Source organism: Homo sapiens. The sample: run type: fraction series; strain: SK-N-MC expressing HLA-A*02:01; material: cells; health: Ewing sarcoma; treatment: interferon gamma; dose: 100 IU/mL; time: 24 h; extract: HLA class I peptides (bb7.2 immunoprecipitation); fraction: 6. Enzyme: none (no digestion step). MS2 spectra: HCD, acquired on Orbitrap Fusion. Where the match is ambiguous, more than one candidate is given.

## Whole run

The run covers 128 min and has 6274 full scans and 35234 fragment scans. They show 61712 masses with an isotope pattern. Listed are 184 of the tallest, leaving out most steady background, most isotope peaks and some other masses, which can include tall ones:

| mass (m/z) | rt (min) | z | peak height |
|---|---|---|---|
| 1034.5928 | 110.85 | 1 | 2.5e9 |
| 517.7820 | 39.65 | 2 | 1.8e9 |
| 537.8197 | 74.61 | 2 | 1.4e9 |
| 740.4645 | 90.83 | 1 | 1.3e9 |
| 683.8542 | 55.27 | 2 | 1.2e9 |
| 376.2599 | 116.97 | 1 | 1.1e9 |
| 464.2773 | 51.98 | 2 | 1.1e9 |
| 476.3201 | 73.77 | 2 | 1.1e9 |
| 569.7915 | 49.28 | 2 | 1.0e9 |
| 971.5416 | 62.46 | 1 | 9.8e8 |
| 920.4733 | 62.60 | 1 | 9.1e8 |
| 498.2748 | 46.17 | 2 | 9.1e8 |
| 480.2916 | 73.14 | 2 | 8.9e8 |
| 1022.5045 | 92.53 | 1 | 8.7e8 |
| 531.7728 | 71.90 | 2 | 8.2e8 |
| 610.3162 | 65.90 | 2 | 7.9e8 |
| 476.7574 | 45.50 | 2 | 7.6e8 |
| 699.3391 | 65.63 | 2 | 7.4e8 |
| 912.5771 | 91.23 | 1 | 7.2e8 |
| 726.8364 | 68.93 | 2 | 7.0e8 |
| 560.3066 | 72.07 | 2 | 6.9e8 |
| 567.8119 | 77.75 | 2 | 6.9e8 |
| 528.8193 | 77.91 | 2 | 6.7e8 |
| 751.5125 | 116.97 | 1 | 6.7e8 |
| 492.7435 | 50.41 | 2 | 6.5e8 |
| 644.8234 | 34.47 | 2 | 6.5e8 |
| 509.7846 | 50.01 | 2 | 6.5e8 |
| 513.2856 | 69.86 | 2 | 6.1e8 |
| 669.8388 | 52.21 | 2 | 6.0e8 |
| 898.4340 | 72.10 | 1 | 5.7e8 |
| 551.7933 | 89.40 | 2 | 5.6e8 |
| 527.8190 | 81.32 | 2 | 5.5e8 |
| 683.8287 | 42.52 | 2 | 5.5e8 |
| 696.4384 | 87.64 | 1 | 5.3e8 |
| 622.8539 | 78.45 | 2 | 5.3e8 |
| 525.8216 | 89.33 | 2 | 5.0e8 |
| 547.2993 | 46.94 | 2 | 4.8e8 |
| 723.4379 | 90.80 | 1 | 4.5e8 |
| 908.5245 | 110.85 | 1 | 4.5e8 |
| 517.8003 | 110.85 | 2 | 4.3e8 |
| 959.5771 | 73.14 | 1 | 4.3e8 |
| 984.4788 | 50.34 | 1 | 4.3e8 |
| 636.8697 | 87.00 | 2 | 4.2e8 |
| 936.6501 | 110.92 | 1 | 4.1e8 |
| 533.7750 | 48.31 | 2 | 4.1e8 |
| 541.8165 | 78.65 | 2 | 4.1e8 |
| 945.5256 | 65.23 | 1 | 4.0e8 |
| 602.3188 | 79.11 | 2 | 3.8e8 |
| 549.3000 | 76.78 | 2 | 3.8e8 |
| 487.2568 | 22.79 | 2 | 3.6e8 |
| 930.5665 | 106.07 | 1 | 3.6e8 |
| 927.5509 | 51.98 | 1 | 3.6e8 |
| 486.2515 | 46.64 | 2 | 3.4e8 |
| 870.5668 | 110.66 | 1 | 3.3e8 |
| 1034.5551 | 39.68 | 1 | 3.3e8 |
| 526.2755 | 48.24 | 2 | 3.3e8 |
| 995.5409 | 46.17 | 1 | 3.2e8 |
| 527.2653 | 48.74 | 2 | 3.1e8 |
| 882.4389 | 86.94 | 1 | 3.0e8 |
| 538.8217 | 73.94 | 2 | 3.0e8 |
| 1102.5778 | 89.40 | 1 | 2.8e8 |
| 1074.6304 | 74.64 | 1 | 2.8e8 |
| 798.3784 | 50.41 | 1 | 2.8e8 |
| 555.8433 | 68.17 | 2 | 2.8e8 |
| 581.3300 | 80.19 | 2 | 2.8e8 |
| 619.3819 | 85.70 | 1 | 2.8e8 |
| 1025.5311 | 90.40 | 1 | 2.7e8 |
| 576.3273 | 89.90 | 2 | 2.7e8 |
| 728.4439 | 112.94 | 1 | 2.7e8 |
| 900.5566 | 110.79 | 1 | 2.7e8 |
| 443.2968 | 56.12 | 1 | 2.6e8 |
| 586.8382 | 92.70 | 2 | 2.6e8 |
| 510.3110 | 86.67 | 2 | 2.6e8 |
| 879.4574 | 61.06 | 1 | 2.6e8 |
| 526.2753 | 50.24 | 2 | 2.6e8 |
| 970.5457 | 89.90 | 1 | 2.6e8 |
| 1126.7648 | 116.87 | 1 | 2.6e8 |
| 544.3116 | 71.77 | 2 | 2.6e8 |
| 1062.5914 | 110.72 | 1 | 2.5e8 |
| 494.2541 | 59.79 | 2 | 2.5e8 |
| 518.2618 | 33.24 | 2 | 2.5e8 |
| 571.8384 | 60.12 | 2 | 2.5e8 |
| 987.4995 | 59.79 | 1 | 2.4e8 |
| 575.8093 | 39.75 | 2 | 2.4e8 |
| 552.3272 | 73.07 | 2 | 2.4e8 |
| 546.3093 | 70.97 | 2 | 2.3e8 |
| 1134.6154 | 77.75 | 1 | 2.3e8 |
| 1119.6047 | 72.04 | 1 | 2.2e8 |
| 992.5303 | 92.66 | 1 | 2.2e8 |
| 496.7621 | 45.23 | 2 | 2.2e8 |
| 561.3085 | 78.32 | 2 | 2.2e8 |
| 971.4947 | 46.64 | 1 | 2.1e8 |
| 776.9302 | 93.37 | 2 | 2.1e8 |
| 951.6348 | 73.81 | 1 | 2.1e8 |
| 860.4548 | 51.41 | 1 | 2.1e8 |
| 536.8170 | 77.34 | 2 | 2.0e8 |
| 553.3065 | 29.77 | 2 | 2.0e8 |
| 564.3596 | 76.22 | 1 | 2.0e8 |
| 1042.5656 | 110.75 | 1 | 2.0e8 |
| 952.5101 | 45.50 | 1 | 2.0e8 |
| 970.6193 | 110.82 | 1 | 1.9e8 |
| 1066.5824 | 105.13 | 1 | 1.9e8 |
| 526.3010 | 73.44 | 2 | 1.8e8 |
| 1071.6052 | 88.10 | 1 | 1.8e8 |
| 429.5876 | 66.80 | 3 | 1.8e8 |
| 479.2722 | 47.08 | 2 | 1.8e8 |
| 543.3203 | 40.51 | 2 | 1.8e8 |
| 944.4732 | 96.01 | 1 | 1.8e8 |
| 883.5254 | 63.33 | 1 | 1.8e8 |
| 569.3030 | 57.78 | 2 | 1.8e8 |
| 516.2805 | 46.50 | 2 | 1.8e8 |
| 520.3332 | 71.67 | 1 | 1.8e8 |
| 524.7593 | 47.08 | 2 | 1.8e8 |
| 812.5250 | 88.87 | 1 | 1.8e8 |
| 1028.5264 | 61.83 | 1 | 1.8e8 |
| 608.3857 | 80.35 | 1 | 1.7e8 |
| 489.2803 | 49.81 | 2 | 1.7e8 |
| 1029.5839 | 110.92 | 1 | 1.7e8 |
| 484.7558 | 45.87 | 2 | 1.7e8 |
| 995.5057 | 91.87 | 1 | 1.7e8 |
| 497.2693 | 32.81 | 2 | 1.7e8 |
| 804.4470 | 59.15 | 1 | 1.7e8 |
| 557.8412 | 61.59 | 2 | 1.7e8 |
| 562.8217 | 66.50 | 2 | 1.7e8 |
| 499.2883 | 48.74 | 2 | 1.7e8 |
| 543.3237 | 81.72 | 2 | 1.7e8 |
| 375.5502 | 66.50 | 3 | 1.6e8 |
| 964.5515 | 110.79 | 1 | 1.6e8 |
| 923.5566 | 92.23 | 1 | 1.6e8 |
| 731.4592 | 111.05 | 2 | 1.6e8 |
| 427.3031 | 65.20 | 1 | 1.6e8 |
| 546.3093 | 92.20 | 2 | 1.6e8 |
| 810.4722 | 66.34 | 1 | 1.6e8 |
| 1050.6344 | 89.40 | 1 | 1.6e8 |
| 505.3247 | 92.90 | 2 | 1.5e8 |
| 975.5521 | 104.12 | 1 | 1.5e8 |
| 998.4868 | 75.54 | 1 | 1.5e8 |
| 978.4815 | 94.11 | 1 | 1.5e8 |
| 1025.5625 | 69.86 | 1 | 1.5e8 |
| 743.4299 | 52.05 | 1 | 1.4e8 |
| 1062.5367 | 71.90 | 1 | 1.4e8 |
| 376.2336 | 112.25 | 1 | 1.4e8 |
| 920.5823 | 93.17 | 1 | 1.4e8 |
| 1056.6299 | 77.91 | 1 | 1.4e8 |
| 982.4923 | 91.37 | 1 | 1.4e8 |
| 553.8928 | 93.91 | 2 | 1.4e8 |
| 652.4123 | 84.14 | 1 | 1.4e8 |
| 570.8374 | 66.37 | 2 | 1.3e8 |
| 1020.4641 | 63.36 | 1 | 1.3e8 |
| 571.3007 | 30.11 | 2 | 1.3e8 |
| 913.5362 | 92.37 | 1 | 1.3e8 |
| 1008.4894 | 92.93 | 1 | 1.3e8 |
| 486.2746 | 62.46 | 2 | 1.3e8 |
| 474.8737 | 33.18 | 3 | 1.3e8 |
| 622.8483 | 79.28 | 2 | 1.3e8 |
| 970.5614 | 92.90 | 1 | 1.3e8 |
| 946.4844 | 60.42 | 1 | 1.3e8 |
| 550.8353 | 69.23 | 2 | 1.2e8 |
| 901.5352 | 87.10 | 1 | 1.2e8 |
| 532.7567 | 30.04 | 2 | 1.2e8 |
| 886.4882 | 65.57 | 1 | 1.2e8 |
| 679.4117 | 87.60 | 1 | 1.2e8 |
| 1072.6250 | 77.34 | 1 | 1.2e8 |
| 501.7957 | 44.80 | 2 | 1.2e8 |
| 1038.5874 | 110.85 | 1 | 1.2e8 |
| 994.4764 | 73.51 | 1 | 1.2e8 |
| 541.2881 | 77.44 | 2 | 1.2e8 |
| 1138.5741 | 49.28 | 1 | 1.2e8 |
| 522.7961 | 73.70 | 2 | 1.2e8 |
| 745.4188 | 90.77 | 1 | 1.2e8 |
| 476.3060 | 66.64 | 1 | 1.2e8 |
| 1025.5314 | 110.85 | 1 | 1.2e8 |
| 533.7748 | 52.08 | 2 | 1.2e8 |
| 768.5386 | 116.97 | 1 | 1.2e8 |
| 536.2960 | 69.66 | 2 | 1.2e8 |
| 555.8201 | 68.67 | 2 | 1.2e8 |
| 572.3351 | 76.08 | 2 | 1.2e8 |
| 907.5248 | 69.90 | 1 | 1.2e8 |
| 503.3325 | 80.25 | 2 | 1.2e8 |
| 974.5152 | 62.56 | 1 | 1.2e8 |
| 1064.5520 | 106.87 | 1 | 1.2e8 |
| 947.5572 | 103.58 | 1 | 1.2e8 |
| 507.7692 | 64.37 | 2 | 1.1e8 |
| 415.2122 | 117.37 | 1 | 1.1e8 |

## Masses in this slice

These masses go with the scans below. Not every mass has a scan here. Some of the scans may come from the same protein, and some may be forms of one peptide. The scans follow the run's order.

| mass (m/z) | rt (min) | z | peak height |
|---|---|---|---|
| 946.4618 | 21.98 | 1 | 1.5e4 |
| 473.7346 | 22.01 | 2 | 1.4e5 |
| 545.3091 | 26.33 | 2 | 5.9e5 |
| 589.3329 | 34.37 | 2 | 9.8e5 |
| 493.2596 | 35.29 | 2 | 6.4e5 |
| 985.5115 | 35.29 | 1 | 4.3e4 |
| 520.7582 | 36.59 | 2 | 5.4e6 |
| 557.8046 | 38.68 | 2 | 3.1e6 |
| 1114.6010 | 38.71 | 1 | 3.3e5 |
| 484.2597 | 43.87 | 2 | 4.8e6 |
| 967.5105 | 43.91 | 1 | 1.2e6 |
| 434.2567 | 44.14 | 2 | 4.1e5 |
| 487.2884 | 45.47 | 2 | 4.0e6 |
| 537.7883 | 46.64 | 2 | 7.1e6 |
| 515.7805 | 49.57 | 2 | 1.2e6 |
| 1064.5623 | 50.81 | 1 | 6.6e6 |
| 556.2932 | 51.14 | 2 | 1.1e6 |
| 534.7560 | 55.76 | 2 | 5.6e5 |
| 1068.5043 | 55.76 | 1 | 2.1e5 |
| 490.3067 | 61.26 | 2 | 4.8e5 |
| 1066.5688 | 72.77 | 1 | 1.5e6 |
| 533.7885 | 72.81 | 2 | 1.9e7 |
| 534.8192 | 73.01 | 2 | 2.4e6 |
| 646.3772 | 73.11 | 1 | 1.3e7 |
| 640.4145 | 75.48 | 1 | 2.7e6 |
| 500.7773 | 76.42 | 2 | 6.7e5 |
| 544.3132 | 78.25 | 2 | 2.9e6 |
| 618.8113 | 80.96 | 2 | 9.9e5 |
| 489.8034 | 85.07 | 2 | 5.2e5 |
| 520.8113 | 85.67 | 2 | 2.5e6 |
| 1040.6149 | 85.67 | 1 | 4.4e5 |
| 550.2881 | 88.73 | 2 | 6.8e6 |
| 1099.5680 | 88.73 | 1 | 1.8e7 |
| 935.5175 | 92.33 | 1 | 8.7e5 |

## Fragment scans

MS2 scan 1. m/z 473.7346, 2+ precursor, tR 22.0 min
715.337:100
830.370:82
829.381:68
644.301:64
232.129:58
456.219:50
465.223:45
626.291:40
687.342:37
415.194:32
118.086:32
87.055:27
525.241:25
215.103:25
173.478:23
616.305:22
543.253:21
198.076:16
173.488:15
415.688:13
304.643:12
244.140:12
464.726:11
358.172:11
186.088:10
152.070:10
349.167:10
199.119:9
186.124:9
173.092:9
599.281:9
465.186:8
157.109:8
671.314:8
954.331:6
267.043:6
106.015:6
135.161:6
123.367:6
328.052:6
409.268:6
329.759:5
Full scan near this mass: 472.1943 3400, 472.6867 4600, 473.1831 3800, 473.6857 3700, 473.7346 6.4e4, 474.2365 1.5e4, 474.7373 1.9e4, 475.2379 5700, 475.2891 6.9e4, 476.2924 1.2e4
Marked peaks: 87.055 N immonium | 118.086 y1+ | 173.092 TA internal | 186.088 AN internal | 215.103 y2-NH3+ | 232.129 y2+ | 244.140 b2+ | 349.167 b7-H2O++ | 358.172 b7++ | 415.194 b8++ | 456.219 b4+ | 464.726 prec-H2O++ | 465.223 prec-NH3++ | 525.241 b5-H2O+ | 543.253 b5+ | 616.305 a6+ | 626.291 b6-H2O+ | 644.301 b6+ | 687.342 a7+ | 715.337 b7+ | 829.381 b8+
Assignment: RSPDSTANV (confidence 0.95)
Source protein: SLIT-ROBO Rho GTPase-activating protein 2 (SRGAP2, O75044) (or a close relative)

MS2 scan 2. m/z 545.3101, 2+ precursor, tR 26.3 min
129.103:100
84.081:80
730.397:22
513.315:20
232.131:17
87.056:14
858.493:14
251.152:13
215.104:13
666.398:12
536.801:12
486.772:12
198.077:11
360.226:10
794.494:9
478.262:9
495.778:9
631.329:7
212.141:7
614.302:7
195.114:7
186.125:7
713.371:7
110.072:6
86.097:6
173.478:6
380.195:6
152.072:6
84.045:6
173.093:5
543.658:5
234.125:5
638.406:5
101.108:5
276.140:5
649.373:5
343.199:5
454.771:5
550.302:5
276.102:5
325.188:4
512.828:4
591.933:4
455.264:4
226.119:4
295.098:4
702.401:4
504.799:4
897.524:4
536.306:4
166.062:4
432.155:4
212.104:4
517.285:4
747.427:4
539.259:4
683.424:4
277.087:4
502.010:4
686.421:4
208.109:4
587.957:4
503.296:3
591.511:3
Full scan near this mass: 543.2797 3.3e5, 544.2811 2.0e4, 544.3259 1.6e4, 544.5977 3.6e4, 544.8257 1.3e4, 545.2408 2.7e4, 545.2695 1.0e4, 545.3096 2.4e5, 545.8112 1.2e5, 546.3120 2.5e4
Marked peaks: 84.045 Q-NH3 immonium | 84.081 K-NH3 immonium | 86.097 L/I immonium | 87.056 N immonium | 101.108 a1+ | 212.141 b2-CH4SO+ | 215.104 y2-NH3+ | 232.131 y2+ | 276.140 b2+ | 343.199 y3-NH3+ | 360.226 y3+ | 455.264 QLNV internal | 478.262 b8-NH3++ | 486.772 b8++ | 513.315 prec-CH4SO++ | 517.285 b4+ | 536.306 prec-H2O++ | 536.801 prec-NH3++ | 614.302 b5-NH3+ | 631.329 b5+ | 666.398 b6-CH4SO+ | 686.421 y6+ | 702.401 a6+ | 713.371 b6-NH3+ | 730.397 b6+ | 794.494 b7-CH4SO+ | 858.493 b7+ | 897.524 y8-CH4SO+
Assignment: KM(ox)QLNVKNV (confidence 0.99)
Source protein: E3 ubiquitin-protein ligase RNF213 (RNF213, Q63HN8)

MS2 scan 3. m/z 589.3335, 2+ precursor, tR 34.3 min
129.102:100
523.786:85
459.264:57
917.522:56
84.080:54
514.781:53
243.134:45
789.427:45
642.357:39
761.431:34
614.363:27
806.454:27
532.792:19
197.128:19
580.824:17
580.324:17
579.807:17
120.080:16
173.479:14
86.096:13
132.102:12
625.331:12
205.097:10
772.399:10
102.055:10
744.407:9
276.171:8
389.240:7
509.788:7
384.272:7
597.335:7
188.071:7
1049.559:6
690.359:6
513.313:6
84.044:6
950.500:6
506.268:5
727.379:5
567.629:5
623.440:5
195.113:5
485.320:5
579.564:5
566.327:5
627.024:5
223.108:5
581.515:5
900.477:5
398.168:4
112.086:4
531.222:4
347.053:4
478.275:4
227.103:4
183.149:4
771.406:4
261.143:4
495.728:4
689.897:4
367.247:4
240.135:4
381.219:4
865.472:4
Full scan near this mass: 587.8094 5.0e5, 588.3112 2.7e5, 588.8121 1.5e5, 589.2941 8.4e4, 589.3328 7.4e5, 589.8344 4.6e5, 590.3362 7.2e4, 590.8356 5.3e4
Marked peaks: 84.044 E-H2O immonium | 84.080 K-NH3 immonium | 86.096 L/I immonium | 102.055 E immonium | 112.086 R-NH3 immonium | 120.080 F immonium | 132.102 y1+ | 243.134 y2-H2O+ | 261.143 y2+ | 276.171 FK internal | 367.247 b3-NH3+ | 384.272 b3+ | 389.240 y3+ | 459.264 b7++ | 485.320 a4+ | 513.313 b4+ | 514.781 b8-H2O++ | 523.786 b8++ | 580.324 prec-H2O++ | 580.824 prec-NH3++ | 614.363 a5+ | 625.331 b5-NH3+ | 642.357 b5+ | 761.431 a6+ | 772.399 b6-NH3+ | 789.427 b6+ | 917.522 b7+ | 950.500 y7+ | 1049.559 y8+
Assignment: KVREEFKEL (confidence 0.99)
Source protein: Prelamin-A/C (LMNA, P02545)

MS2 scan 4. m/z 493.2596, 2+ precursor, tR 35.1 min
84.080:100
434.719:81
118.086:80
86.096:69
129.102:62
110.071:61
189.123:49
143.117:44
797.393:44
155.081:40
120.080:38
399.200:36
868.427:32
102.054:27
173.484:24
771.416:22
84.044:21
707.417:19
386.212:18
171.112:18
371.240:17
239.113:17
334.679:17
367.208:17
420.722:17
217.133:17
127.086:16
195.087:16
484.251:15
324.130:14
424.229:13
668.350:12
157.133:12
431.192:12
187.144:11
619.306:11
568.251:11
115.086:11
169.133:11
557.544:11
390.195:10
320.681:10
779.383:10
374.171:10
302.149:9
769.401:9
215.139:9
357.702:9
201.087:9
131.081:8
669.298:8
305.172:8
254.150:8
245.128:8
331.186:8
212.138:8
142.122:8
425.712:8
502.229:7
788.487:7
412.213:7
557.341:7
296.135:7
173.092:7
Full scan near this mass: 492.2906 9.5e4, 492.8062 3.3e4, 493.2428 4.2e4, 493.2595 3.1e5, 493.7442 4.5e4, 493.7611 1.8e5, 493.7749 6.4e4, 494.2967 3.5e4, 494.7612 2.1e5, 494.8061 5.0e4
Marked peaks: 84.044 E-H2O immonium | 84.080 K-NH3 immonium | 102.054 E immonium | 110.071 H immonium | 118.086 y1+ | 120.080 F immonium | 171.112 y2-H2O+ | 189.123 y2+ | 212.138 b2-H2O+ | 296.135 THG internal | 302.149 GPF internal | 334.679 b6++ | 367.208 b3+ | 374.171 PFE internal | 390.195 b7-H2O++ | 399.200 b7++ | 424.229 b4+ | 425.712 b8-H2O++ | 431.192 GPFE internal | 434.719 b8++ | 484.251 prec-H2O++ | 619.306 y6+ | 668.350 b6+ | 769.401 a7+ | 779.383 b7-H2O+ | 797.393 b7+ | 868.427 b8+
Assignment: KTHGPFEAV (confidence 0.99)
Source protein: E3 ubiquitin-protein ligase RNF213 (RNF213, Q63HN8)

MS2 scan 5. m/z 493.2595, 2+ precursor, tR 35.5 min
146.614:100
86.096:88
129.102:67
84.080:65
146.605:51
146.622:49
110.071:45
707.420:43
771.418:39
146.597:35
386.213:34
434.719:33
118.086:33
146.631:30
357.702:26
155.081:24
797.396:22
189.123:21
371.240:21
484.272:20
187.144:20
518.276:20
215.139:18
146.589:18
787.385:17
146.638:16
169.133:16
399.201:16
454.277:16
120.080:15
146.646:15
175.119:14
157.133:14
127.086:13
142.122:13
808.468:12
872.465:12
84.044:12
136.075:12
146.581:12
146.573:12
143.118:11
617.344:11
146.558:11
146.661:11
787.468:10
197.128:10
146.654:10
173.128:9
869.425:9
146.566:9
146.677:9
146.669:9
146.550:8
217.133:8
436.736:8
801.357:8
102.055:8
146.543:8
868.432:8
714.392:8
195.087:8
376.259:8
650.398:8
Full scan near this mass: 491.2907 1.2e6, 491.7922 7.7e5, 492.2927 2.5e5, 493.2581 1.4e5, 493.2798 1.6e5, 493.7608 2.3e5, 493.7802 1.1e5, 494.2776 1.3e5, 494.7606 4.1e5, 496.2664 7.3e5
Same precursor as scan 4 and at about the same time. Shared peaks include scan 4's b7+, b7++, b8+, b8++, y1+ and y2+.
Marked peaks: 84.044 E-H2O immonium | 84.080 K-NH3 immonium | 102.055 E immonium | 110.071 H immonium | 118.086 y1+ | 120.080 F immonium | 189.123 y2+ | 399.201 b7++ | 434.719 b8++ | 797.396 b7+ | 868.432 b8+
Assignment: KTHGPFEAV (confidence 0.75)
Source protein: E3 ubiquitin-protein ligase RNF213 (RNF213, Q63HN8), if the peptide is right

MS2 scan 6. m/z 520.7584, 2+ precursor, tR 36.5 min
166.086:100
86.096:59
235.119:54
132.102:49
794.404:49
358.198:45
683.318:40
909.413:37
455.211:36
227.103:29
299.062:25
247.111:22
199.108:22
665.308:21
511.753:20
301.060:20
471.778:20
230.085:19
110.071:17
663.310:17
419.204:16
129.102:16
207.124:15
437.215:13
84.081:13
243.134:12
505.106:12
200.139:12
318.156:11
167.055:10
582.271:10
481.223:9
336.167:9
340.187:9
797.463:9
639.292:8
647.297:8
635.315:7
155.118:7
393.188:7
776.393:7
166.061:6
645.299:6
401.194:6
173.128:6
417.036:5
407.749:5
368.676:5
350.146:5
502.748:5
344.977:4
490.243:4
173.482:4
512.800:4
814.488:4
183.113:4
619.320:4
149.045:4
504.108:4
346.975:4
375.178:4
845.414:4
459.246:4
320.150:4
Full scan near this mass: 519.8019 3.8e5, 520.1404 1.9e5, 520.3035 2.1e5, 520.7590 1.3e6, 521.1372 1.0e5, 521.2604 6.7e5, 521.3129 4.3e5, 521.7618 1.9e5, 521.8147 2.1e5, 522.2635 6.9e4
Marked peaks: 86.096 L/I immonium | 110.071 H immonium | 132.102 y1+ | 183.113 b2-CH4SO+ | 199.108 TP internal | 207.124 PH-CO internal | 227.103 PE internal | 235.119 PH internal | 243.134 y2-H2O+ | 247.111 b2+ | 318.156 PHT-H2O internal | 336.167 PHT internal | 340.187 y3-H2O+ | 358.198 y3+ | 437.215 PHTT internal | 455.211 b8++ | 459.246 y4+ | 481.223 b4+ | 511.753 prec-H2O++ | 582.271 b5+ | 619.320 b6-CH4SO+ | 663.310 PHTTPE internal | 665.308 b6-H2O+ | 683.318 b6+ | 776.393 y7-H2O+ | 794.404 y7+ | 845.414 b8-CH4SO+ | 909.413 b8+
Assignment: VM(ox)PHTTPEL (confidence 0.99)
Source protein: Trinucleotide repeat-containing gene 6A protein (TNRC6A, Q8NDV7)

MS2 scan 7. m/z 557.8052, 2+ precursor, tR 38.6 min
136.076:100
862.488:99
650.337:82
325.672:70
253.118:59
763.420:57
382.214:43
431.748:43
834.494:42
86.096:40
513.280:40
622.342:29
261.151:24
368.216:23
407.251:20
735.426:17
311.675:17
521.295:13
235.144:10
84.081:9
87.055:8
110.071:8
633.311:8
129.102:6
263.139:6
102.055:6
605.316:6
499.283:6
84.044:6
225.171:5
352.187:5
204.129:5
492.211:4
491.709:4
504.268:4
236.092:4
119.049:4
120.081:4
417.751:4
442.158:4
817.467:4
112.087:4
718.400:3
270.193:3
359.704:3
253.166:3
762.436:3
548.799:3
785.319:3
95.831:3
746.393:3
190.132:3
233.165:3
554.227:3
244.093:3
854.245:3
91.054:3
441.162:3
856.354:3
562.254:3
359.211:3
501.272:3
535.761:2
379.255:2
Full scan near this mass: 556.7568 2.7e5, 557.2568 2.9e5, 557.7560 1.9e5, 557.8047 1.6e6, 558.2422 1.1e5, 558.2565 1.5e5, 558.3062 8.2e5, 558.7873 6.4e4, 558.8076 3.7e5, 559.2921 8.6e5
Marked peaks: 84.044 E-H2O immonium | 86.096 L/I immonium | 87.055 N immonium | 102.055 E immonium | 110.071 H immonium | 112.087 R-NH3 immonium | 136.076 Y immonium | 235.144 VY-CO internal | 244.093 NE internal | 253.118 y2+ | 253.166 b2-NH3+ | 261.151 b4++ | 263.139 VY internal | 270.193 b2+ | 325.672 b5++ | 352.187 y3+ | 379.255 a3+ | 382.214 b6++ | 407.251 b3+ | 431.748 b7++ | 504.268 b4-NH3+ | 513.280 b8++ | 521.295 b4+ | 548.799 prec-H2O++ | 622.342 a5+ | 633.311 b5-NH3+ | 650.337 b5+ | 735.426 a6+ | 746.393 b6-NH3+ | 763.420 b6+ | 834.494 a7+ | 862.488 b7+
Assignment: RLHNEIVYA (confidence 0.99)
Source protein: E3 ubiquitin-protein ligase RNF213 (RNF213, Q63HN8)

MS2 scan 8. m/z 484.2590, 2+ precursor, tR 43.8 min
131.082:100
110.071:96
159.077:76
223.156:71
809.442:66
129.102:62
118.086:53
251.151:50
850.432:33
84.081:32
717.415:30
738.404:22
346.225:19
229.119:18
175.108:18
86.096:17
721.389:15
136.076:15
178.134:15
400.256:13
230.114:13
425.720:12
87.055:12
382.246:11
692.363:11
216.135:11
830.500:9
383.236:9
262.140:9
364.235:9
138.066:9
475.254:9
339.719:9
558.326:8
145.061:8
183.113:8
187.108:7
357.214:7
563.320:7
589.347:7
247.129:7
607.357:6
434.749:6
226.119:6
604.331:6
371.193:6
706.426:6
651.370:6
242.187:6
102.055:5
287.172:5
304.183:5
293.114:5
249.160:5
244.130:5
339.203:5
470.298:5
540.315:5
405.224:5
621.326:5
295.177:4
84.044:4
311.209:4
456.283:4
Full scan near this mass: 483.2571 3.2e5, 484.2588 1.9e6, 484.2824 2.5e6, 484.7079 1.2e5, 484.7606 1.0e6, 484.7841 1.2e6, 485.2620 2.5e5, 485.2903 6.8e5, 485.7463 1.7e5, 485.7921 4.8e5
Marked peaks: 84.044 E-H2O immonium | 84.081 K-NH3 immonium | 86.096 L/I immonium | 102.055 E immonium | 118.086 y1+ | 131.082 a2+ | 136.076 Y immonium | 159.077 b2+ | 216.135 SK internal | 229.119 y2-H2O+ | 230.114 b3+ | 242.187 KL internal | 247.129 y2+ | 287.172 ASK internal | 293.114 YE internal | 400.256 ASKL internal | 405.224 y7++ | 425.720 b8++ | 475.254 prec-H2O++ | 540.315 b6-H2O+ | 558.326 b6+ | 651.370 y5+ | 721.389 b7+ | 738.404 y6+ | 809.442 y7+ | 850.432 b8+
Assignment: SAASKLYEV (confidence 0.99)
Source protein: Nonsense-mediated mRNA decay factor SMG8 (SMG8, Q8ND04)
Further peaks fit a co-eluting peptide: HILKDVSGV [z=2] - 175.108 y2+ | 251.151 b2+ | 262.140 y3+ | 364.235 b3+ | 604.331 y6+ | 607.357 b5+ | 706.426 b6+ | 717.415 y7+ | 830.500 y8+

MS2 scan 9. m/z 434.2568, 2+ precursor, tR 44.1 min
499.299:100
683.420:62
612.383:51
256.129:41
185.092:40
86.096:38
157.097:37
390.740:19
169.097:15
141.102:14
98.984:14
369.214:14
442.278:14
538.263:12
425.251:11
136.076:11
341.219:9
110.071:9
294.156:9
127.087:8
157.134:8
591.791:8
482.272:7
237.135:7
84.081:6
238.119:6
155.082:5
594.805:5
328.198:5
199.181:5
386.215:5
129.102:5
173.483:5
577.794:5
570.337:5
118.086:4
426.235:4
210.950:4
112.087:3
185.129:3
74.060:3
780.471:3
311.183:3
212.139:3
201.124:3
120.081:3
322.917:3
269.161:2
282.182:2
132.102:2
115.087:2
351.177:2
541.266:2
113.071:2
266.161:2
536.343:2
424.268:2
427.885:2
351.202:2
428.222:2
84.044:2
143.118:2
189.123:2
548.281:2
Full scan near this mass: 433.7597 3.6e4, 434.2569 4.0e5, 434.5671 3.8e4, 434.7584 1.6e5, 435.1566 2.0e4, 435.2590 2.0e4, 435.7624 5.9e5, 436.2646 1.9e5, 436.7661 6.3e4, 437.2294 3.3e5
Marked peaks: 86.096 L/I immonium | 112.087 R-NH3 immonium | 127.087 GP-CO internal | 132.102 y1+ | 141.102 PA-CO internal | 155.082 GP internal | 157.097 a2+ | 157.134 AI-CO internal | 169.097 PA internal | 185.092 b2+ | 185.129 AI internal | 189.123 y2+ | 238.119 b3-H2O+ | 256.129 b3+ | 282.182 PAI internal | 311.183 GPR internal | 328.198 y3-NH3+ | 341.219 a4+ | 351.202 b4-H2O+ | 369.214 b4+ | 390.740 y8++ | 424.268 y4-H2O+ | 425.251 prec-H2O++ | 426.235 b5+ | 442.278 y4+ | 482.272 y5-NH3+ | 499.299 y5+ | 612.383 y6+ | 683.420 y7+ | 780.471 y8+
Assignment: SPAIGPRGL (confidence 0.99)
Source protein: Membrane-bound transcription factor site-2 protease (MBTPS2, O43462)

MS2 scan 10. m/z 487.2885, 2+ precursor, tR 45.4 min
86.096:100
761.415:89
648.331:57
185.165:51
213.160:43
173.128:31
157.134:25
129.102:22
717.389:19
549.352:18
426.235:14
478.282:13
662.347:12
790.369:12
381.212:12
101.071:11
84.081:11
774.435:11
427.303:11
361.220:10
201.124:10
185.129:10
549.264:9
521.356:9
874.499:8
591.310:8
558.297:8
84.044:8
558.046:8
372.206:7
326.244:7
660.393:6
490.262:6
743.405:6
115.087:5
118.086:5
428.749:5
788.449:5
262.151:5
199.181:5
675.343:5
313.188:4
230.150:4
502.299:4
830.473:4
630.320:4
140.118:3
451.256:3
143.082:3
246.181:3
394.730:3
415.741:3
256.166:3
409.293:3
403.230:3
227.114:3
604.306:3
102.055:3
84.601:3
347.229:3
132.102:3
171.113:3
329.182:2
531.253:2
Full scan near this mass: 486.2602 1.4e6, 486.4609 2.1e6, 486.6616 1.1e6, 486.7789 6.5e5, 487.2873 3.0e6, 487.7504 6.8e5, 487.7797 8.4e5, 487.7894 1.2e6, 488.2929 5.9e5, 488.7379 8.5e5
Marked peaks: 84.044 E-H2O immonium | 86.096 L/I immonium | 102.055 E immonium | 118.086 y1+ | 171.113 LG internal | 185.165 a2+ | 213.160 b2+ | 326.244 b3+ | 361.220 y3+ | 372.206 y7-H2O++ | 381.212 y7++ | 428.749 b8++ | 478.282 prec-H2O++ | 490.262 y4+ | 591.310 y5+ | 630.320 y6-H2O+ | 648.331 y6+ | 743.405 y7-H2O+ | 761.415 y7+ | 874.499 y8+
Assignment: VLLGTESRV (confidence 0.99)
Source protein: E3 ubiquitin-protein ligase RNF213 (RNF213, Q63HN8)
Further peaks fit a co-eluting peptide: ALQAIETKV [z=2] - 185.129 b2+ | 246.181 y2+ | 313.188 b3+ | 347.229 y3+ | 660.393 y6+ | 788.449 y7+

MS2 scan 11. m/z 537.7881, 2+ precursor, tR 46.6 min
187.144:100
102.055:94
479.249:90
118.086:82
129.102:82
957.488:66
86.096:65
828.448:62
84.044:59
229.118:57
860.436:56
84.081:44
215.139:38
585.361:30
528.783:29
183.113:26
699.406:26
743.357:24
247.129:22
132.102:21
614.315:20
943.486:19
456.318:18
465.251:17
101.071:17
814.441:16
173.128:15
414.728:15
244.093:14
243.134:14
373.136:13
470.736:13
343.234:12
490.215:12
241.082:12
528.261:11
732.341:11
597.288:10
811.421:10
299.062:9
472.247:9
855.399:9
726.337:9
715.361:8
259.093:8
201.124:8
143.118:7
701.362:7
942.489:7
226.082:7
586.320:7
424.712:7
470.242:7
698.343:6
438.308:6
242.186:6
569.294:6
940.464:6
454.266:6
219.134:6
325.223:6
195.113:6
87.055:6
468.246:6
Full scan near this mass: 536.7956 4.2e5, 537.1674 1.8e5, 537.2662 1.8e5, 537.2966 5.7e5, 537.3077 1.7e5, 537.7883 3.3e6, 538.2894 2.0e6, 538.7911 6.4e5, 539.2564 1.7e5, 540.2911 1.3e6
Marked peaks: 84.044 E-H2O immonium | 84.081 K-NH3 immonium | 86.096 L/I immonium | 87.055 N immonium | 102.055 E immonium | 118.086 y1+ | 187.144 a2+ | 215.139 b2+ | 226.082 EN-H2O internal | 229.118 y2-H2O+ | 241.082 EE-H2O internal | 242.186 LK internal | 243.134 IE internal | 244.093 EN internal | 247.129 y2+ | 259.093 EE internal | 325.223 b3-H2O+ | 343.234 b3+ | 373.136 ENE internal | 414.728 b7++ | 438.308 b4-H2O+ | 456.318 b4+ | 470.242 b8-H2O++ | 470.736 b8-NH3++ | 479.249 b8++ | 490.215 y4+ | 528.783 prec-H2O++ | 585.361 b5+ | 699.406 b6+ | 732.341 y6+ | 811.421 b7-NH3+ | 828.448 b7+ | 860.436 y7+ | 940.464 b8-NH3+ | 957.488 b8+
Assignment: TLKIENEEV (confidence 0.99)
Source protein: SLIT-ROBO Rho GTPase-activating protein 2 (SRGAP2, O75044) (or a close relative)

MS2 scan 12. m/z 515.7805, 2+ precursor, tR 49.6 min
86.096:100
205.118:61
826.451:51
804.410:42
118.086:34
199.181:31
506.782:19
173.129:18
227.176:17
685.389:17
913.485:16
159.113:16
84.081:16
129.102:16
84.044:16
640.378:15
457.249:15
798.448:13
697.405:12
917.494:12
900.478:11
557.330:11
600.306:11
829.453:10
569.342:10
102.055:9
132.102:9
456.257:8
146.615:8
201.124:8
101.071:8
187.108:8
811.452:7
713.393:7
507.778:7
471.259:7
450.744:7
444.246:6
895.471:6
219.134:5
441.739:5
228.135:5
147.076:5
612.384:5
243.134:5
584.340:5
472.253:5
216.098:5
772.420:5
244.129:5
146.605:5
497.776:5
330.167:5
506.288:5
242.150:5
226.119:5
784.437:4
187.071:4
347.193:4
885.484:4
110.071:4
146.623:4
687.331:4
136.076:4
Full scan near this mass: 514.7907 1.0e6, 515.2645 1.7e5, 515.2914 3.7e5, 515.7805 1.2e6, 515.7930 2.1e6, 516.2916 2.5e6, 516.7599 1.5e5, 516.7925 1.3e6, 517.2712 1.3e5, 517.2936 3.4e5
Marked peaks: 84.044 E-H2O immonium | 86.096 L/I immonium | 102.055 E immonium | 118.086 y1+ | 187.071 GE internal | 187.108 y2-H2O+ | 205.118 y2+ | 242.150 LAG internal | 243.134 EL internal | 456.257 b4+ | 457.249 b9++ | 506.782 prec-H2O++ | 569.342 b5+ | 612.384 a6+ | 640.378 b6+ | 697.405 b7+ | 798.448 a8+ | 826.451 b8+ | 885.484 a9+ | 895.471 b9-H2O+ | 913.485 b9+
Assignment: RLGELAGESV (confidence 0.95)
Source protein: Msx2-interacting protein (SPEN, Q96T58)
Further peaks fit a co-eluting peptide: KISDIQSQL [z=2] - 132.102 y1+ | 347.193 y3+ | 444.246 b4+ | 557.330 b5+ | 685.389 b6+ | 772.420 b7+ | 900.478 b8+

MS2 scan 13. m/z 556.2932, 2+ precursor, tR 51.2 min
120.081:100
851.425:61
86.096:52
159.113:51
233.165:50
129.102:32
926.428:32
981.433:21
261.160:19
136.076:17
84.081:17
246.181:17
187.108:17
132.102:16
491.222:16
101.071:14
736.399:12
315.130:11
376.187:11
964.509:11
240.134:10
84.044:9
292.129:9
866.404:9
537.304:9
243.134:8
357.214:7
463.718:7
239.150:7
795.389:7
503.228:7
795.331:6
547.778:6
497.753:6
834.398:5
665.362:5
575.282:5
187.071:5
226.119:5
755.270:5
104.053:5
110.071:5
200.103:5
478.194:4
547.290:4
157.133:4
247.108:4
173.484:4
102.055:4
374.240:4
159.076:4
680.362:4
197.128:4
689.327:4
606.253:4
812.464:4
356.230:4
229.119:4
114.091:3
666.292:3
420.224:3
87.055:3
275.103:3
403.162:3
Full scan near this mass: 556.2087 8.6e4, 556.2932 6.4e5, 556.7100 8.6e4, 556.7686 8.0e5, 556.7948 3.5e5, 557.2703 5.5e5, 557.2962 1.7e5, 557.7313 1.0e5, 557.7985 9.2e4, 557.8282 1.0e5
Marked peaks: 84.044 Q-NH3 immonium | 84.081 K-NH3 immonium | 86.096 L/I immonium | 101.071 Q immonium | 120.081 F immonium | 136.076 Y immonium | 159.076 DA-CO internal | 187.071 DA internal | 200.103 AQ internal | 229.119 LD internal | 233.165 a2+ | 246.181 y2+ | 261.160 b2+ | 292.129 QY internal | 315.130 DAQ internal | 356.230 y3-H2O+ | 357.214 y3-NH3+ | 374.240 y3+ | 376.187 b3+ | 420.224 YQK internal | 478.194 DAQY internal | 491.222 AQYQ internal | 497.753 b8++ | 537.304 y4+ | 547.290 prec-H2O++ | 547.778 prec-NH3++ | 575.282 b5+ | 665.362 y5+ | 736.399 y6+ | 834.398 y7-NH3+ | 851.425 y7+ | 866.404 b7+ | 964.509 y8+
Assignment: FLDAQYQKV (confidence 0.99)
Source protein: E3 ubiquitin-protein ligase RNF213 (RNF213, Q63HN8)
Further peaks fit a co-eluting peptide: SVMDKQYEI [z=2] - 132.102 y1+ | 187.108 b2+ | 680.362 y5+ | 689.327 b6+ | 795.389 y6+ | 926.428 y7+ | 981.433 b8+

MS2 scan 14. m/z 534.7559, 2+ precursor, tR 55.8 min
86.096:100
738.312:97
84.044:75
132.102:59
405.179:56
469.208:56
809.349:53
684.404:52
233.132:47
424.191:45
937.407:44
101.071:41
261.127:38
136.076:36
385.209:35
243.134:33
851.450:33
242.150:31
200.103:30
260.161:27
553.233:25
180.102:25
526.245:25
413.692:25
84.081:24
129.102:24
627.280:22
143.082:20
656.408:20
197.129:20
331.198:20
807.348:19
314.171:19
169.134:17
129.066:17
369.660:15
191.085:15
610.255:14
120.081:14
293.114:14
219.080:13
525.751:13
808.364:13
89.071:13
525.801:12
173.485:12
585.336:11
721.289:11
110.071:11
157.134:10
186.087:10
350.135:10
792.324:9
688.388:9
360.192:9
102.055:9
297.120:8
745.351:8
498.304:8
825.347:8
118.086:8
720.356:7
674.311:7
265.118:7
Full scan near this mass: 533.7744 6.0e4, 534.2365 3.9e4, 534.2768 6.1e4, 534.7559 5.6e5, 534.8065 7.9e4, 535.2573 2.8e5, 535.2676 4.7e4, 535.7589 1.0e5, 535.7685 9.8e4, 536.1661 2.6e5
Marked peaks: 84.044 E-H2O immonium | 86.096 L/I immonium | 101.071 Q immonium | 102.055 E immonium | 132.102 y1+ | 136.076 Y immonium | 186.087 GQ internal | 197.129 b2-CH4SO+ | 200.103 QA internal | 233.132 a2+ | 242.150 y2-H2O+ | 243.134 y2-NH3+ | 260.161 y2+ | 261.127 b2+ | 265.118 YE-CO internal | 293.114 YE internal | 314.171 y3-NH3+ | 331.198 y3+ | 350.135 YEG internal | 360.192 b3-CH4SO+ | 424.191 b3+ | 525.751 prec-H2O++ | 526.245 prec-NH3++ | 553.233 b4+ | 610.255 b5+ | 674.311 b6-CH4SO+ | 721.289 b6-NH3+ | 738.312 b6+ | 745.351 b7-CH4SO+ | 792.324 b7-NH3+ | 809.349 b7+ | 937.407 b8+
Assignment: M(ox)IYEGQAQL (confidence 0.99)
Source protein: E3 ubiquitin-protein ligase RNF213 (RNF213, Q63HN8)

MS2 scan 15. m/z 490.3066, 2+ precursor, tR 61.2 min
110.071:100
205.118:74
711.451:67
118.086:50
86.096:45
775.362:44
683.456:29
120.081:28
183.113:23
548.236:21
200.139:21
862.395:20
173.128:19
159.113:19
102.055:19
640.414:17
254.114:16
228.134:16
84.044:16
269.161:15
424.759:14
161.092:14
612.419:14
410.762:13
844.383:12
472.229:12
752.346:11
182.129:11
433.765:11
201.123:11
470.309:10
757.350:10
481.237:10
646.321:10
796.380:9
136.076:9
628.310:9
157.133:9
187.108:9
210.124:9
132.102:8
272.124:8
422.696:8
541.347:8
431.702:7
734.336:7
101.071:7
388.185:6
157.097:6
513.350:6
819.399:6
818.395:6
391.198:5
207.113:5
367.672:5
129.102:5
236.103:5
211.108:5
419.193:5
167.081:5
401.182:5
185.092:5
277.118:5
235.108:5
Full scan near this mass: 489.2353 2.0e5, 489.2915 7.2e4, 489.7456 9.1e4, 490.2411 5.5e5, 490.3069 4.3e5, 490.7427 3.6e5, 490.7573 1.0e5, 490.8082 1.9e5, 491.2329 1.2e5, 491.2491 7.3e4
Marked peaks: 86.096 L/I immonium | 110.071 H immonium | 132.102 y1+ | 173.128 a2+ | 183.113 b2-H2O+ | 201.123 b2+ | 269.161 y2+ | 424.759 b8++ | 470.309 b4+ | 513.350 a5+ | 541.347 b5+ | 612.419 a6+ | 640.414 b6+ | 683.456 a7+ | 711.451 b7+
Assignment: SLLRAVAHL (confidence 0.99)
Source protein: Mitochondrial potassium channel ATP-binding subunit (ABCB8, Q9NUT2)

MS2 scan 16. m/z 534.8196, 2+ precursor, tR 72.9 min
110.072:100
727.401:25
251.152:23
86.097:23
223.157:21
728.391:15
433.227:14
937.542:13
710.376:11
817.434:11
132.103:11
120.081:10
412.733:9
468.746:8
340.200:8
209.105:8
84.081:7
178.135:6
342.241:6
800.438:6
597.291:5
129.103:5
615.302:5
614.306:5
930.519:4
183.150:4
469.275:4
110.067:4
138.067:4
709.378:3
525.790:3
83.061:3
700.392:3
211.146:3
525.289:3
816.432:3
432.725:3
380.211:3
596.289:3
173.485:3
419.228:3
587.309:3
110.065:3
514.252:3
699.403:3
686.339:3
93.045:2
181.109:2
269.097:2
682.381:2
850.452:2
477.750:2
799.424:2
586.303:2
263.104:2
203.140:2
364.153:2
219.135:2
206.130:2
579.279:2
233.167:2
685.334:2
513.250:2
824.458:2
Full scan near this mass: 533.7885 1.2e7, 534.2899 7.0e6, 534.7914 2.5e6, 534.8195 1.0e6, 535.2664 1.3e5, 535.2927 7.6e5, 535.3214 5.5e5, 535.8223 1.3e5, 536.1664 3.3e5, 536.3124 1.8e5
Marked peaks: 84.081 K-NH3 immonium | 86.097 L/I immonium | 132.103 y1+ | 342.241 y3+ | 412.733 b7++ | 469.275 b8++ | 597.291 b5-NH3+ | 710.376 b6-NH3+ | 727.401 b6+ | 824.458 b7+ | 937.542 b8+
Assignment: KLEENLPIL (confidence 0.70)
Source protein: Perilipin-3 (PLIN3, O60664), if the peptide is right

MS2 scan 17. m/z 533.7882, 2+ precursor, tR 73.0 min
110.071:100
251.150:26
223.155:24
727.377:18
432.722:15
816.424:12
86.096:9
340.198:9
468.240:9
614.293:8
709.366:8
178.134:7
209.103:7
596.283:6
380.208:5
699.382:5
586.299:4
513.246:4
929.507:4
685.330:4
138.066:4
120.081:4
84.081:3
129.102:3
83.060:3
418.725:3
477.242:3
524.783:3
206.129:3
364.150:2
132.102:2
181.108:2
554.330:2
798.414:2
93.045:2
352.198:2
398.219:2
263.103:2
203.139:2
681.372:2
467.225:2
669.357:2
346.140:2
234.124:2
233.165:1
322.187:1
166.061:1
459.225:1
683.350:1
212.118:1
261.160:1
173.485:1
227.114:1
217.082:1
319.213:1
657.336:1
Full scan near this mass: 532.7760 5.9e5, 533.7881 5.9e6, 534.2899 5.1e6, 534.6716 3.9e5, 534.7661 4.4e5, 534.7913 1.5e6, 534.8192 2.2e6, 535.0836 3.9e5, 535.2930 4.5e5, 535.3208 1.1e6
Marked peaks: 86.096 L/I immonium | 110.071 H immonium | 120.081 F immonium | 132.102 y1+ | 181.108 HA-CO internal | 203.139 y2+ | 209.103 HA internal | 217.082 DT internal | 223.155 a2+ | 233.165 LF-CO internal | 251.150 b2+ | 261.160 LF internal | 263.103 FD internal | 322.187 y3-H2O+ | 340.198 y3+ | 346.140 FDT-H2O internal | 352.198 TLH internal | 364.150 FDT internal | 380.208 b3-H2O+ | 398.219 b3+ | 432.722 b7++ | 467.225 DTLH internal | 468.240 b8++ | 513.246 b4+ | 524.783 prec-H2O++ | 554.330 y5+ | 586.299 a5+ | 596.283 b5-H2O+ | 614.293 b5+ | 669.357 y6+ | 699.382 a6+ | 709.366 b6-H2O+ | 727.377 b6+ | 798.414 y7-H2O+ | 816.424 y7+ | 929.507 y8+
Assignment: HLFDTLHAL (confidence 0.99)
Source protein: Exocyst complex component 5 (EXOC5, O00471)

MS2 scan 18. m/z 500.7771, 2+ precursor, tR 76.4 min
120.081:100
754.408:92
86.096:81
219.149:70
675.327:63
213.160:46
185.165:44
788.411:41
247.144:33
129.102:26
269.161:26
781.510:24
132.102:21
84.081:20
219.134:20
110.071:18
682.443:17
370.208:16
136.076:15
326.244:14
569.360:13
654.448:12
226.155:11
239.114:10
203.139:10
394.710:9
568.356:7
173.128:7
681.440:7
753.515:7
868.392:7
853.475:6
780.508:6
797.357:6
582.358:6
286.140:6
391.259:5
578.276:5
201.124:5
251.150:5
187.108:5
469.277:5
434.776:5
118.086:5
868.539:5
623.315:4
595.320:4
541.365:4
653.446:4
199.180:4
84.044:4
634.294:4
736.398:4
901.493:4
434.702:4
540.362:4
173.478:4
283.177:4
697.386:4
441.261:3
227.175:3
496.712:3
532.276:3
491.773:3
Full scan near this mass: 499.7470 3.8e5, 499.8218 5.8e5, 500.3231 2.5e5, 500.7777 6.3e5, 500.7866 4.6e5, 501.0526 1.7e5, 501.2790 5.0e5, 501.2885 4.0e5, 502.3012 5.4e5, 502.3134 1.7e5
Marked peaks: 86.096 L/I immonium | 110.071 H immonium | 120.081 F immonium | 132.102 y1+ | 173.128 VT-CO internal | 201.124 VT internal | 219.149 a2+ | 239.114 TH internal | 247.144 b2+ | 251.150 y2-H2O+ | 269.161 y2+ | 286.140 GDL internal | 370.208 y3+ | 469.277 y4+ | 491.773 prec-H2O++ | 532.276 b5+ | 582.358 y5+ | 697.386 y6+ | 736.398 y7-H2O+ | 754.408 y7+ | 853.475 y8+
Assignment: FVGDLVTHL (confidence 0.99)
Source protein: Membrane-bound transcription factor site-2 protease (MBTPS2, O43462)
Further peaks fit a co-eluting peptide: VLLPKGWGM [z=2] - 213.160 b2+ | 326.244 b3+ | 578.276 y5+ | 675.327 y6+ | 788.411 y7+ | 901.493 y8+

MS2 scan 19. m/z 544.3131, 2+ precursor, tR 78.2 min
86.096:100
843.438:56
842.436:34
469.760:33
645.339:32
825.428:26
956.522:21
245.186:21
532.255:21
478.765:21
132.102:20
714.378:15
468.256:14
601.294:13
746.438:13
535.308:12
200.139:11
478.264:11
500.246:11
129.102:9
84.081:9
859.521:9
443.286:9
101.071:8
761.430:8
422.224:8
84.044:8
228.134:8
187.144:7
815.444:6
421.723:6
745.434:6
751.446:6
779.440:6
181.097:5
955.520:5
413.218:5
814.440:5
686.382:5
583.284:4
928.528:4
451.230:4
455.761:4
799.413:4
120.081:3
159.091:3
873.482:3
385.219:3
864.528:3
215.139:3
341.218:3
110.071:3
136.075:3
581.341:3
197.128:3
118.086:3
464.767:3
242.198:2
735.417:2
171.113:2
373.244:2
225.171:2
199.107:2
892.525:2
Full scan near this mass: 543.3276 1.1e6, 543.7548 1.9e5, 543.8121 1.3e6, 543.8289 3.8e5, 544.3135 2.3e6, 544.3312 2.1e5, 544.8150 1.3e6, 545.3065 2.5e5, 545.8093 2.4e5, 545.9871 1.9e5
Marked peaks: 86.096 L/I immonium | 132.102 y1+ | 171.113 PT-CO internal | 181.097 PT-H2O internal | 187.144 TL-CO internal | 197.128 TL-H2O internal | 199.107 PT internal | 215.139 TL internal | 242.198 a2+ | 245.186 y2+ | 413.218 b7-H2O++ | 422.224 b7++ | 443.286 y4+ | 468.256 b4-CH4SO+ | 469.760 b8-H2O++ | 478.765 b8++ | 532.255 b4+ | 535.308 prec-H2O++ | 581.341 b5-CH4SO+ | 645.339 b5+ | 779.440 b7-CH4SO+ | 815.444 a7+ | 825.428 b7-H2O+ | 843.438 b7+ | 892.525 b8-CH4SO+ | 928.528 a8+ | 956.522 b8+
Assignment: RIM(ox)DLPTLL (confidence 0.98)
Source protein: E3 ubiquitin-protein ligase RNF170 (RNF170, Q96K19)

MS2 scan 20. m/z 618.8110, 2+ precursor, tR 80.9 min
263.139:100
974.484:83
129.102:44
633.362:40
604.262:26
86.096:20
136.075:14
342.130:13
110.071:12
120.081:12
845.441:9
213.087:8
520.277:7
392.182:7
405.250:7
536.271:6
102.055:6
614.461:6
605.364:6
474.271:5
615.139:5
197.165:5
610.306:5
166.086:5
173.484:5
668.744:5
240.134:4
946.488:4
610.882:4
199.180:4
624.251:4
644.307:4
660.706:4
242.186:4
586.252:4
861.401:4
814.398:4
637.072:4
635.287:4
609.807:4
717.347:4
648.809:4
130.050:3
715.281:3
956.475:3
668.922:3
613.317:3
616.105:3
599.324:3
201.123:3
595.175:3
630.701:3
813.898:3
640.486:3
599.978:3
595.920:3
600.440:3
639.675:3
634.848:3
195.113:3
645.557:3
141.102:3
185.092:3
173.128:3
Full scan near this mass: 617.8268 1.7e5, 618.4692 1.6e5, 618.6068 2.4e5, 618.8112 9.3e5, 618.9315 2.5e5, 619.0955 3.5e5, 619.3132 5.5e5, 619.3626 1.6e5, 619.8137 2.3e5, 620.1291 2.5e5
Marked peaks: 86.096 L/I immonium | 102.055 E immonium | 120.081 F immonium | 136.075 Y immonium | 166.086 y1+ | 185.092 PD-CO internal | 213.087 PD internal | 242.186 b2+ | 263.139 y2+ | 342.130 PDE internal | 392.182 y3+ | 405.250 b3+ | 520.277 b4+ | 536.271 b9++ | 586.252 y5-H2O+ | 604.262 y5+ | 605.364 a5+ | 609.807 prec-H2O++ | 610.306 prec-H2O++ iso1 | 633.362 b5+ | 717.347 y6+ | 845.441 b7+ | 946.488 a8+ | 956.475 b8-H2O+ | 974.484 b8+
Assignment: KLYDLPDEPF (confidence 0.99)
Source protein: Ankyrin repeat domain-containing protein 27 (ANKRD27, Q96NW4)

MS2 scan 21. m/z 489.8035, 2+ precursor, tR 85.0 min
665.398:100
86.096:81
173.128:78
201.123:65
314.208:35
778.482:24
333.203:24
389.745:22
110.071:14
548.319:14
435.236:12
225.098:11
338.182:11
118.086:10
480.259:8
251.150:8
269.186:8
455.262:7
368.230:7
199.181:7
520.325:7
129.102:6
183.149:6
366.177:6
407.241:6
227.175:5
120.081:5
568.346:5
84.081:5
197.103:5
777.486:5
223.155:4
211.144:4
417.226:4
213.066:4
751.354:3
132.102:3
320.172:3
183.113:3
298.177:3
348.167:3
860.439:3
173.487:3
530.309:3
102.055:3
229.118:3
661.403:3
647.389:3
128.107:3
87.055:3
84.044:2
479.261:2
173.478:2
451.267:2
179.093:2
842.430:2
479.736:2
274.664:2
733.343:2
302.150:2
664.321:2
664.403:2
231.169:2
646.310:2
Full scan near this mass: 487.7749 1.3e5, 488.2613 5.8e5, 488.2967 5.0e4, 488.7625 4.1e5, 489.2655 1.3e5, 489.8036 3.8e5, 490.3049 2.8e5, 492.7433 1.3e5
Marked peaks: 86.096 L/I immonium | 110.071 H immonium | 118.086 y1+ | 173.128 a2+ | 183.113 b2-H2O+ | 183.149 LP-CO internal | 197.103 SH-CO internal | 199.181 LL-CO internal | 201.123 b2+ | 211.144 LP internal | 223.155 HL-CO internal | 225.098 SH internal | 227.175 LL internal | 231.169 y2+ | 251.150 HL internal | 298.177 PLS internal | 314.208 b3+ | 320.172 LSH-H2O internal | 333.203 y6++ | 338.182 LSH internal | 368.230 y3+ | 389.745 y7++ | 435.236 PLSH internal | 451.267 LSHL internal | 455.262 y4+ | 548.319 PLSHL internal | 568.346 y5+ | 647.389 y6-H2O+ | 665.398 y6+ | 778.482 y7+
Assignment: SLLPLSHLV (confidence 0.99)
Source protein: E3 ubiquitin-protein ligase RNF213 (RNF213, Q63HN8)

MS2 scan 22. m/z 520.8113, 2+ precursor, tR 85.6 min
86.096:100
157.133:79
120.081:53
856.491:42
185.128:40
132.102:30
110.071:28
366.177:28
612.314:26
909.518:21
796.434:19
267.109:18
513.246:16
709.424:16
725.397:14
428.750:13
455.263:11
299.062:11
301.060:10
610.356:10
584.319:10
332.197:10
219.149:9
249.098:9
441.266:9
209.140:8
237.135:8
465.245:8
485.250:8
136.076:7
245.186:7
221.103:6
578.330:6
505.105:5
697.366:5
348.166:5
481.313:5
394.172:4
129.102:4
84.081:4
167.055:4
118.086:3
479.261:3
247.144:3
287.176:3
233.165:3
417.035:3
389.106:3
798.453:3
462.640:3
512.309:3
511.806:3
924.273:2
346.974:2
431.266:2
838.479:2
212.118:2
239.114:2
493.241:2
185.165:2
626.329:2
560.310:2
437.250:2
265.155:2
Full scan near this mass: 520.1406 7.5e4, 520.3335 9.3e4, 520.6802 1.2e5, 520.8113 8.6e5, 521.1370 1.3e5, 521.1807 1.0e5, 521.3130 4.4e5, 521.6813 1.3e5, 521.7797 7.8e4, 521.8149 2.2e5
Marked peaks: 86.096 L/I immonium | 110.071 H immonium | 120.081 F immonium | 132.102 y1+ | 157.133 a2+ | 185.128 b2+ | 209.140 HV-CO internal | 219.149 FV-CO internal | 237.135 HV internal | 239.114 EH-CO internal | 245.186 y2+ | 247.144 FV internal | 249.098 EH-H2O internal | 267.109 EH internal | 332.197 b3+ | 348.166 VEH-H2O internal | 366.177 VEH internal | 428.750 y7++ | 431.266 b4+ | 455.263 b8++ | 465.245 VEHV internal | 479.261 EHVL internal | 481.313 y4+ | 511.806 prec-H2O++ | 512.309 prec-H2O++ iso1 | 513.246 FVEH internal | 560.310 b5+ | 610.356 y5+ | 697.366 b6+ | 709.424 y6+ | 796.434 b7+ | 838.479 y7-H2O+ | 856.491 y7+ | 909.518 b8+
Assignment: ALFVEHVLL (confidence 0.99)
Source protein: E3 ubiquitin-protein ligase RNF213 (RNF213, Q63HN8)

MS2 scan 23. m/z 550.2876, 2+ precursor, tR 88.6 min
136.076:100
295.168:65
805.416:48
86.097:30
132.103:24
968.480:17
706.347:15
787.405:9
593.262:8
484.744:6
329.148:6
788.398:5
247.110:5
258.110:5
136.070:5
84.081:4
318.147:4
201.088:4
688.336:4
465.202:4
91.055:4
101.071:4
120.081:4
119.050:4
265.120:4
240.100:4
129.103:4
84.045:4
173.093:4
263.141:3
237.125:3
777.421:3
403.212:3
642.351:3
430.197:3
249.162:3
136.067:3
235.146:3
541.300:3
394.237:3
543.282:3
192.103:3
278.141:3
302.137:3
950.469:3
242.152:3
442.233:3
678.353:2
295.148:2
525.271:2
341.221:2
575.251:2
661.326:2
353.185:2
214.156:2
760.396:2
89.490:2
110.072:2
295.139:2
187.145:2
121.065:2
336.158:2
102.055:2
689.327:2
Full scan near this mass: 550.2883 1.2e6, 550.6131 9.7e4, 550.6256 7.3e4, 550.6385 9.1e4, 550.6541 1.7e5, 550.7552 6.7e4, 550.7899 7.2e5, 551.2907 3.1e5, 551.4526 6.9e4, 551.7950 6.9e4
Marked peaks: 84.045 E-H2O immonium | 86.097 L/I immonium | 101.071 Q immonium | 102.055 E immonium | 132.103 y1+ | 136.076 Y immonium | 173.093 TA internal | 201.088 AE internal | 214.156 QL-CO internal | 235.146 VY-CO internal | 237.125 a2+ | 240.100 EQ-H2O internal | 242.152 QL internal | 247.110 b2-H2O+ | 258.110 EQ internal | 263.141 VY internal | 265.120 b2+ | 295.168 y2+ | 302.137 TAE internal | 318.147 b3-H2O+ | 329.148 AEQ internal | 336.158 b3+ | 341.221 QLV internal | 394.237 y3+ | 430.197 TAEQ internal | 442.233 AEQL internal | 465.202 b4+ | 575.251 b5-H2O+ | 593.262 b5+ | 678.353 a6+ | 688.336 b6-H2O+ | 706.347 b6+ | 777.421 a7+ | 787.405 b7-H2O+ | 805.416 b7+ | 950.469 b8-H2O+ | 968.480 b8+
Assignment: YTAEQLVYL (confidence 0.99)
Source protein: E3 ubiquitin-protein ligase RNF213 (RNF213, Q63HN8)

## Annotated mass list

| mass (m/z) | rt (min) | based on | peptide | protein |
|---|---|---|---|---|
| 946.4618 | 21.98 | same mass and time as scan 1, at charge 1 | RSPDSTANV | SRGAP2 (or a close relative) |
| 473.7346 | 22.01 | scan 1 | RSPDSTANV | SRGAP2 (or a close relative) |
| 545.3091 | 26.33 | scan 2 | KM(ox)QLNVKNV | RNF213 |
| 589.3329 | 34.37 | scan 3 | KVREEFKEL | LMNA |
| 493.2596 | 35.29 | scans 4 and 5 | KTHGPFEAV | RNF213 |
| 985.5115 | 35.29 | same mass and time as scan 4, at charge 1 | KTHGPFEAV | RNF213 |
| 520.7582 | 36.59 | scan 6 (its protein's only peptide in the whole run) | VM(ox)PHTTPEL | TNRC6A (rests on one peptide) |
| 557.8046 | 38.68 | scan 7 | RLHNEIVYA | RNF213 |
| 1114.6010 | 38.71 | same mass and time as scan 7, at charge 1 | RLHNEIVYA | RNF213 |
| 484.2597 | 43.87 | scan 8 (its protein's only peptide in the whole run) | SAASKLYEV | SMG8 (rests on one peptide) |
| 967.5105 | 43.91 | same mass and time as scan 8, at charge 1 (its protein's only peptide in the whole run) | SAASKLYEV | SMG8 (rests on one peptide) |
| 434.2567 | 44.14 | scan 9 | SPAIGPRGL | MBTPS2 |
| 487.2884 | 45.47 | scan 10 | VLLGTESRV | RNF213 |
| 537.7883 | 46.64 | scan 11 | TLKIENEEV | SRGAP2 (or a close relative) |
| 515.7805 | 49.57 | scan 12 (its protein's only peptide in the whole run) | RLGELAGESV | SPEN (rests on one peptide) |
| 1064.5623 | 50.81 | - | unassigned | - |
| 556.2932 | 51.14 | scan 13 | FLDAQYQKV | RNF213 |
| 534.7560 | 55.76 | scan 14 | M(ox)IYEGQAQL | RNF213 |
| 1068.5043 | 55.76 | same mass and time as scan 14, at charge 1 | M(ox)IYEGQAQL | RNF213 |
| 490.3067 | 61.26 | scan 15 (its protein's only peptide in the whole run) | SLLRAVAHL | ABCB8 (rests on one peptide) |
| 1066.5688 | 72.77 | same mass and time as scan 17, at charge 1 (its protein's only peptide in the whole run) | HLFDTLHAL | EXOC5 (rests on one peptide) |
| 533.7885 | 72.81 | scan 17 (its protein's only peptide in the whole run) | HLFDTLHAL | EXOC5 (rests on one peptide) |
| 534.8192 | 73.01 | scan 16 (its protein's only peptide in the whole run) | KLEENLPIL (uncertain) | PLIN3, if the peptide is right (rests on one peptide) |
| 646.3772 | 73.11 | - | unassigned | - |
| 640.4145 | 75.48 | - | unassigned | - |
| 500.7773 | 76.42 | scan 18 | FVGDLVTHL | MBTPS2 |
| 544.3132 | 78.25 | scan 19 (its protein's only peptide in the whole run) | RIM(ox)DLPTLL | RNF170 (rests on one peptide) |
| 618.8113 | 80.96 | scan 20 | KLYDLPDEPF | ANKRD27 |
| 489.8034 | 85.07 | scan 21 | SLLPLSHLV | RNF213 |
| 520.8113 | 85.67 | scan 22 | ALFVEHVLL | RNF213 |
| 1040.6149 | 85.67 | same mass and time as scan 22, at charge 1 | ALFVEHVLL | RNF213 |
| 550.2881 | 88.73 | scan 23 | YTAEQLVYL | RNF213 |
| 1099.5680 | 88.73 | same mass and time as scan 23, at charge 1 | YTAEQLVYL | RNF213 |
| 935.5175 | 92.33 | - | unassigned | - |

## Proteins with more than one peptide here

- Scans 1 and 11: 2 peptides of SLIT-ROBO Rho GTPase-activating protein 2 (SRGAP2, O75044). These scans cover residues 205-213 and 379-387 of its 1071 residues. Each could also come from a close relative.
- Scans 2, 4, 7, 10, 13, 14, 21, 22 and 23: 9 peptides of E3 ubiquitin-protein ligase RNF213 (RNF213, Q63HN8). These scans cover residues 567-575, 763-771, 1704-1712, 2010-2018, 2042-2050, 3927-3941, 3966-3974 and 4889-4897 of its 5207 residues. Scan 5 may belong here too.
- Scans 9 and 18: 2 peptides of Membrane-bound transcription factor site-2 protease (MBTPS2, O43462). These scans cover residues 265-282 of its 519 residues.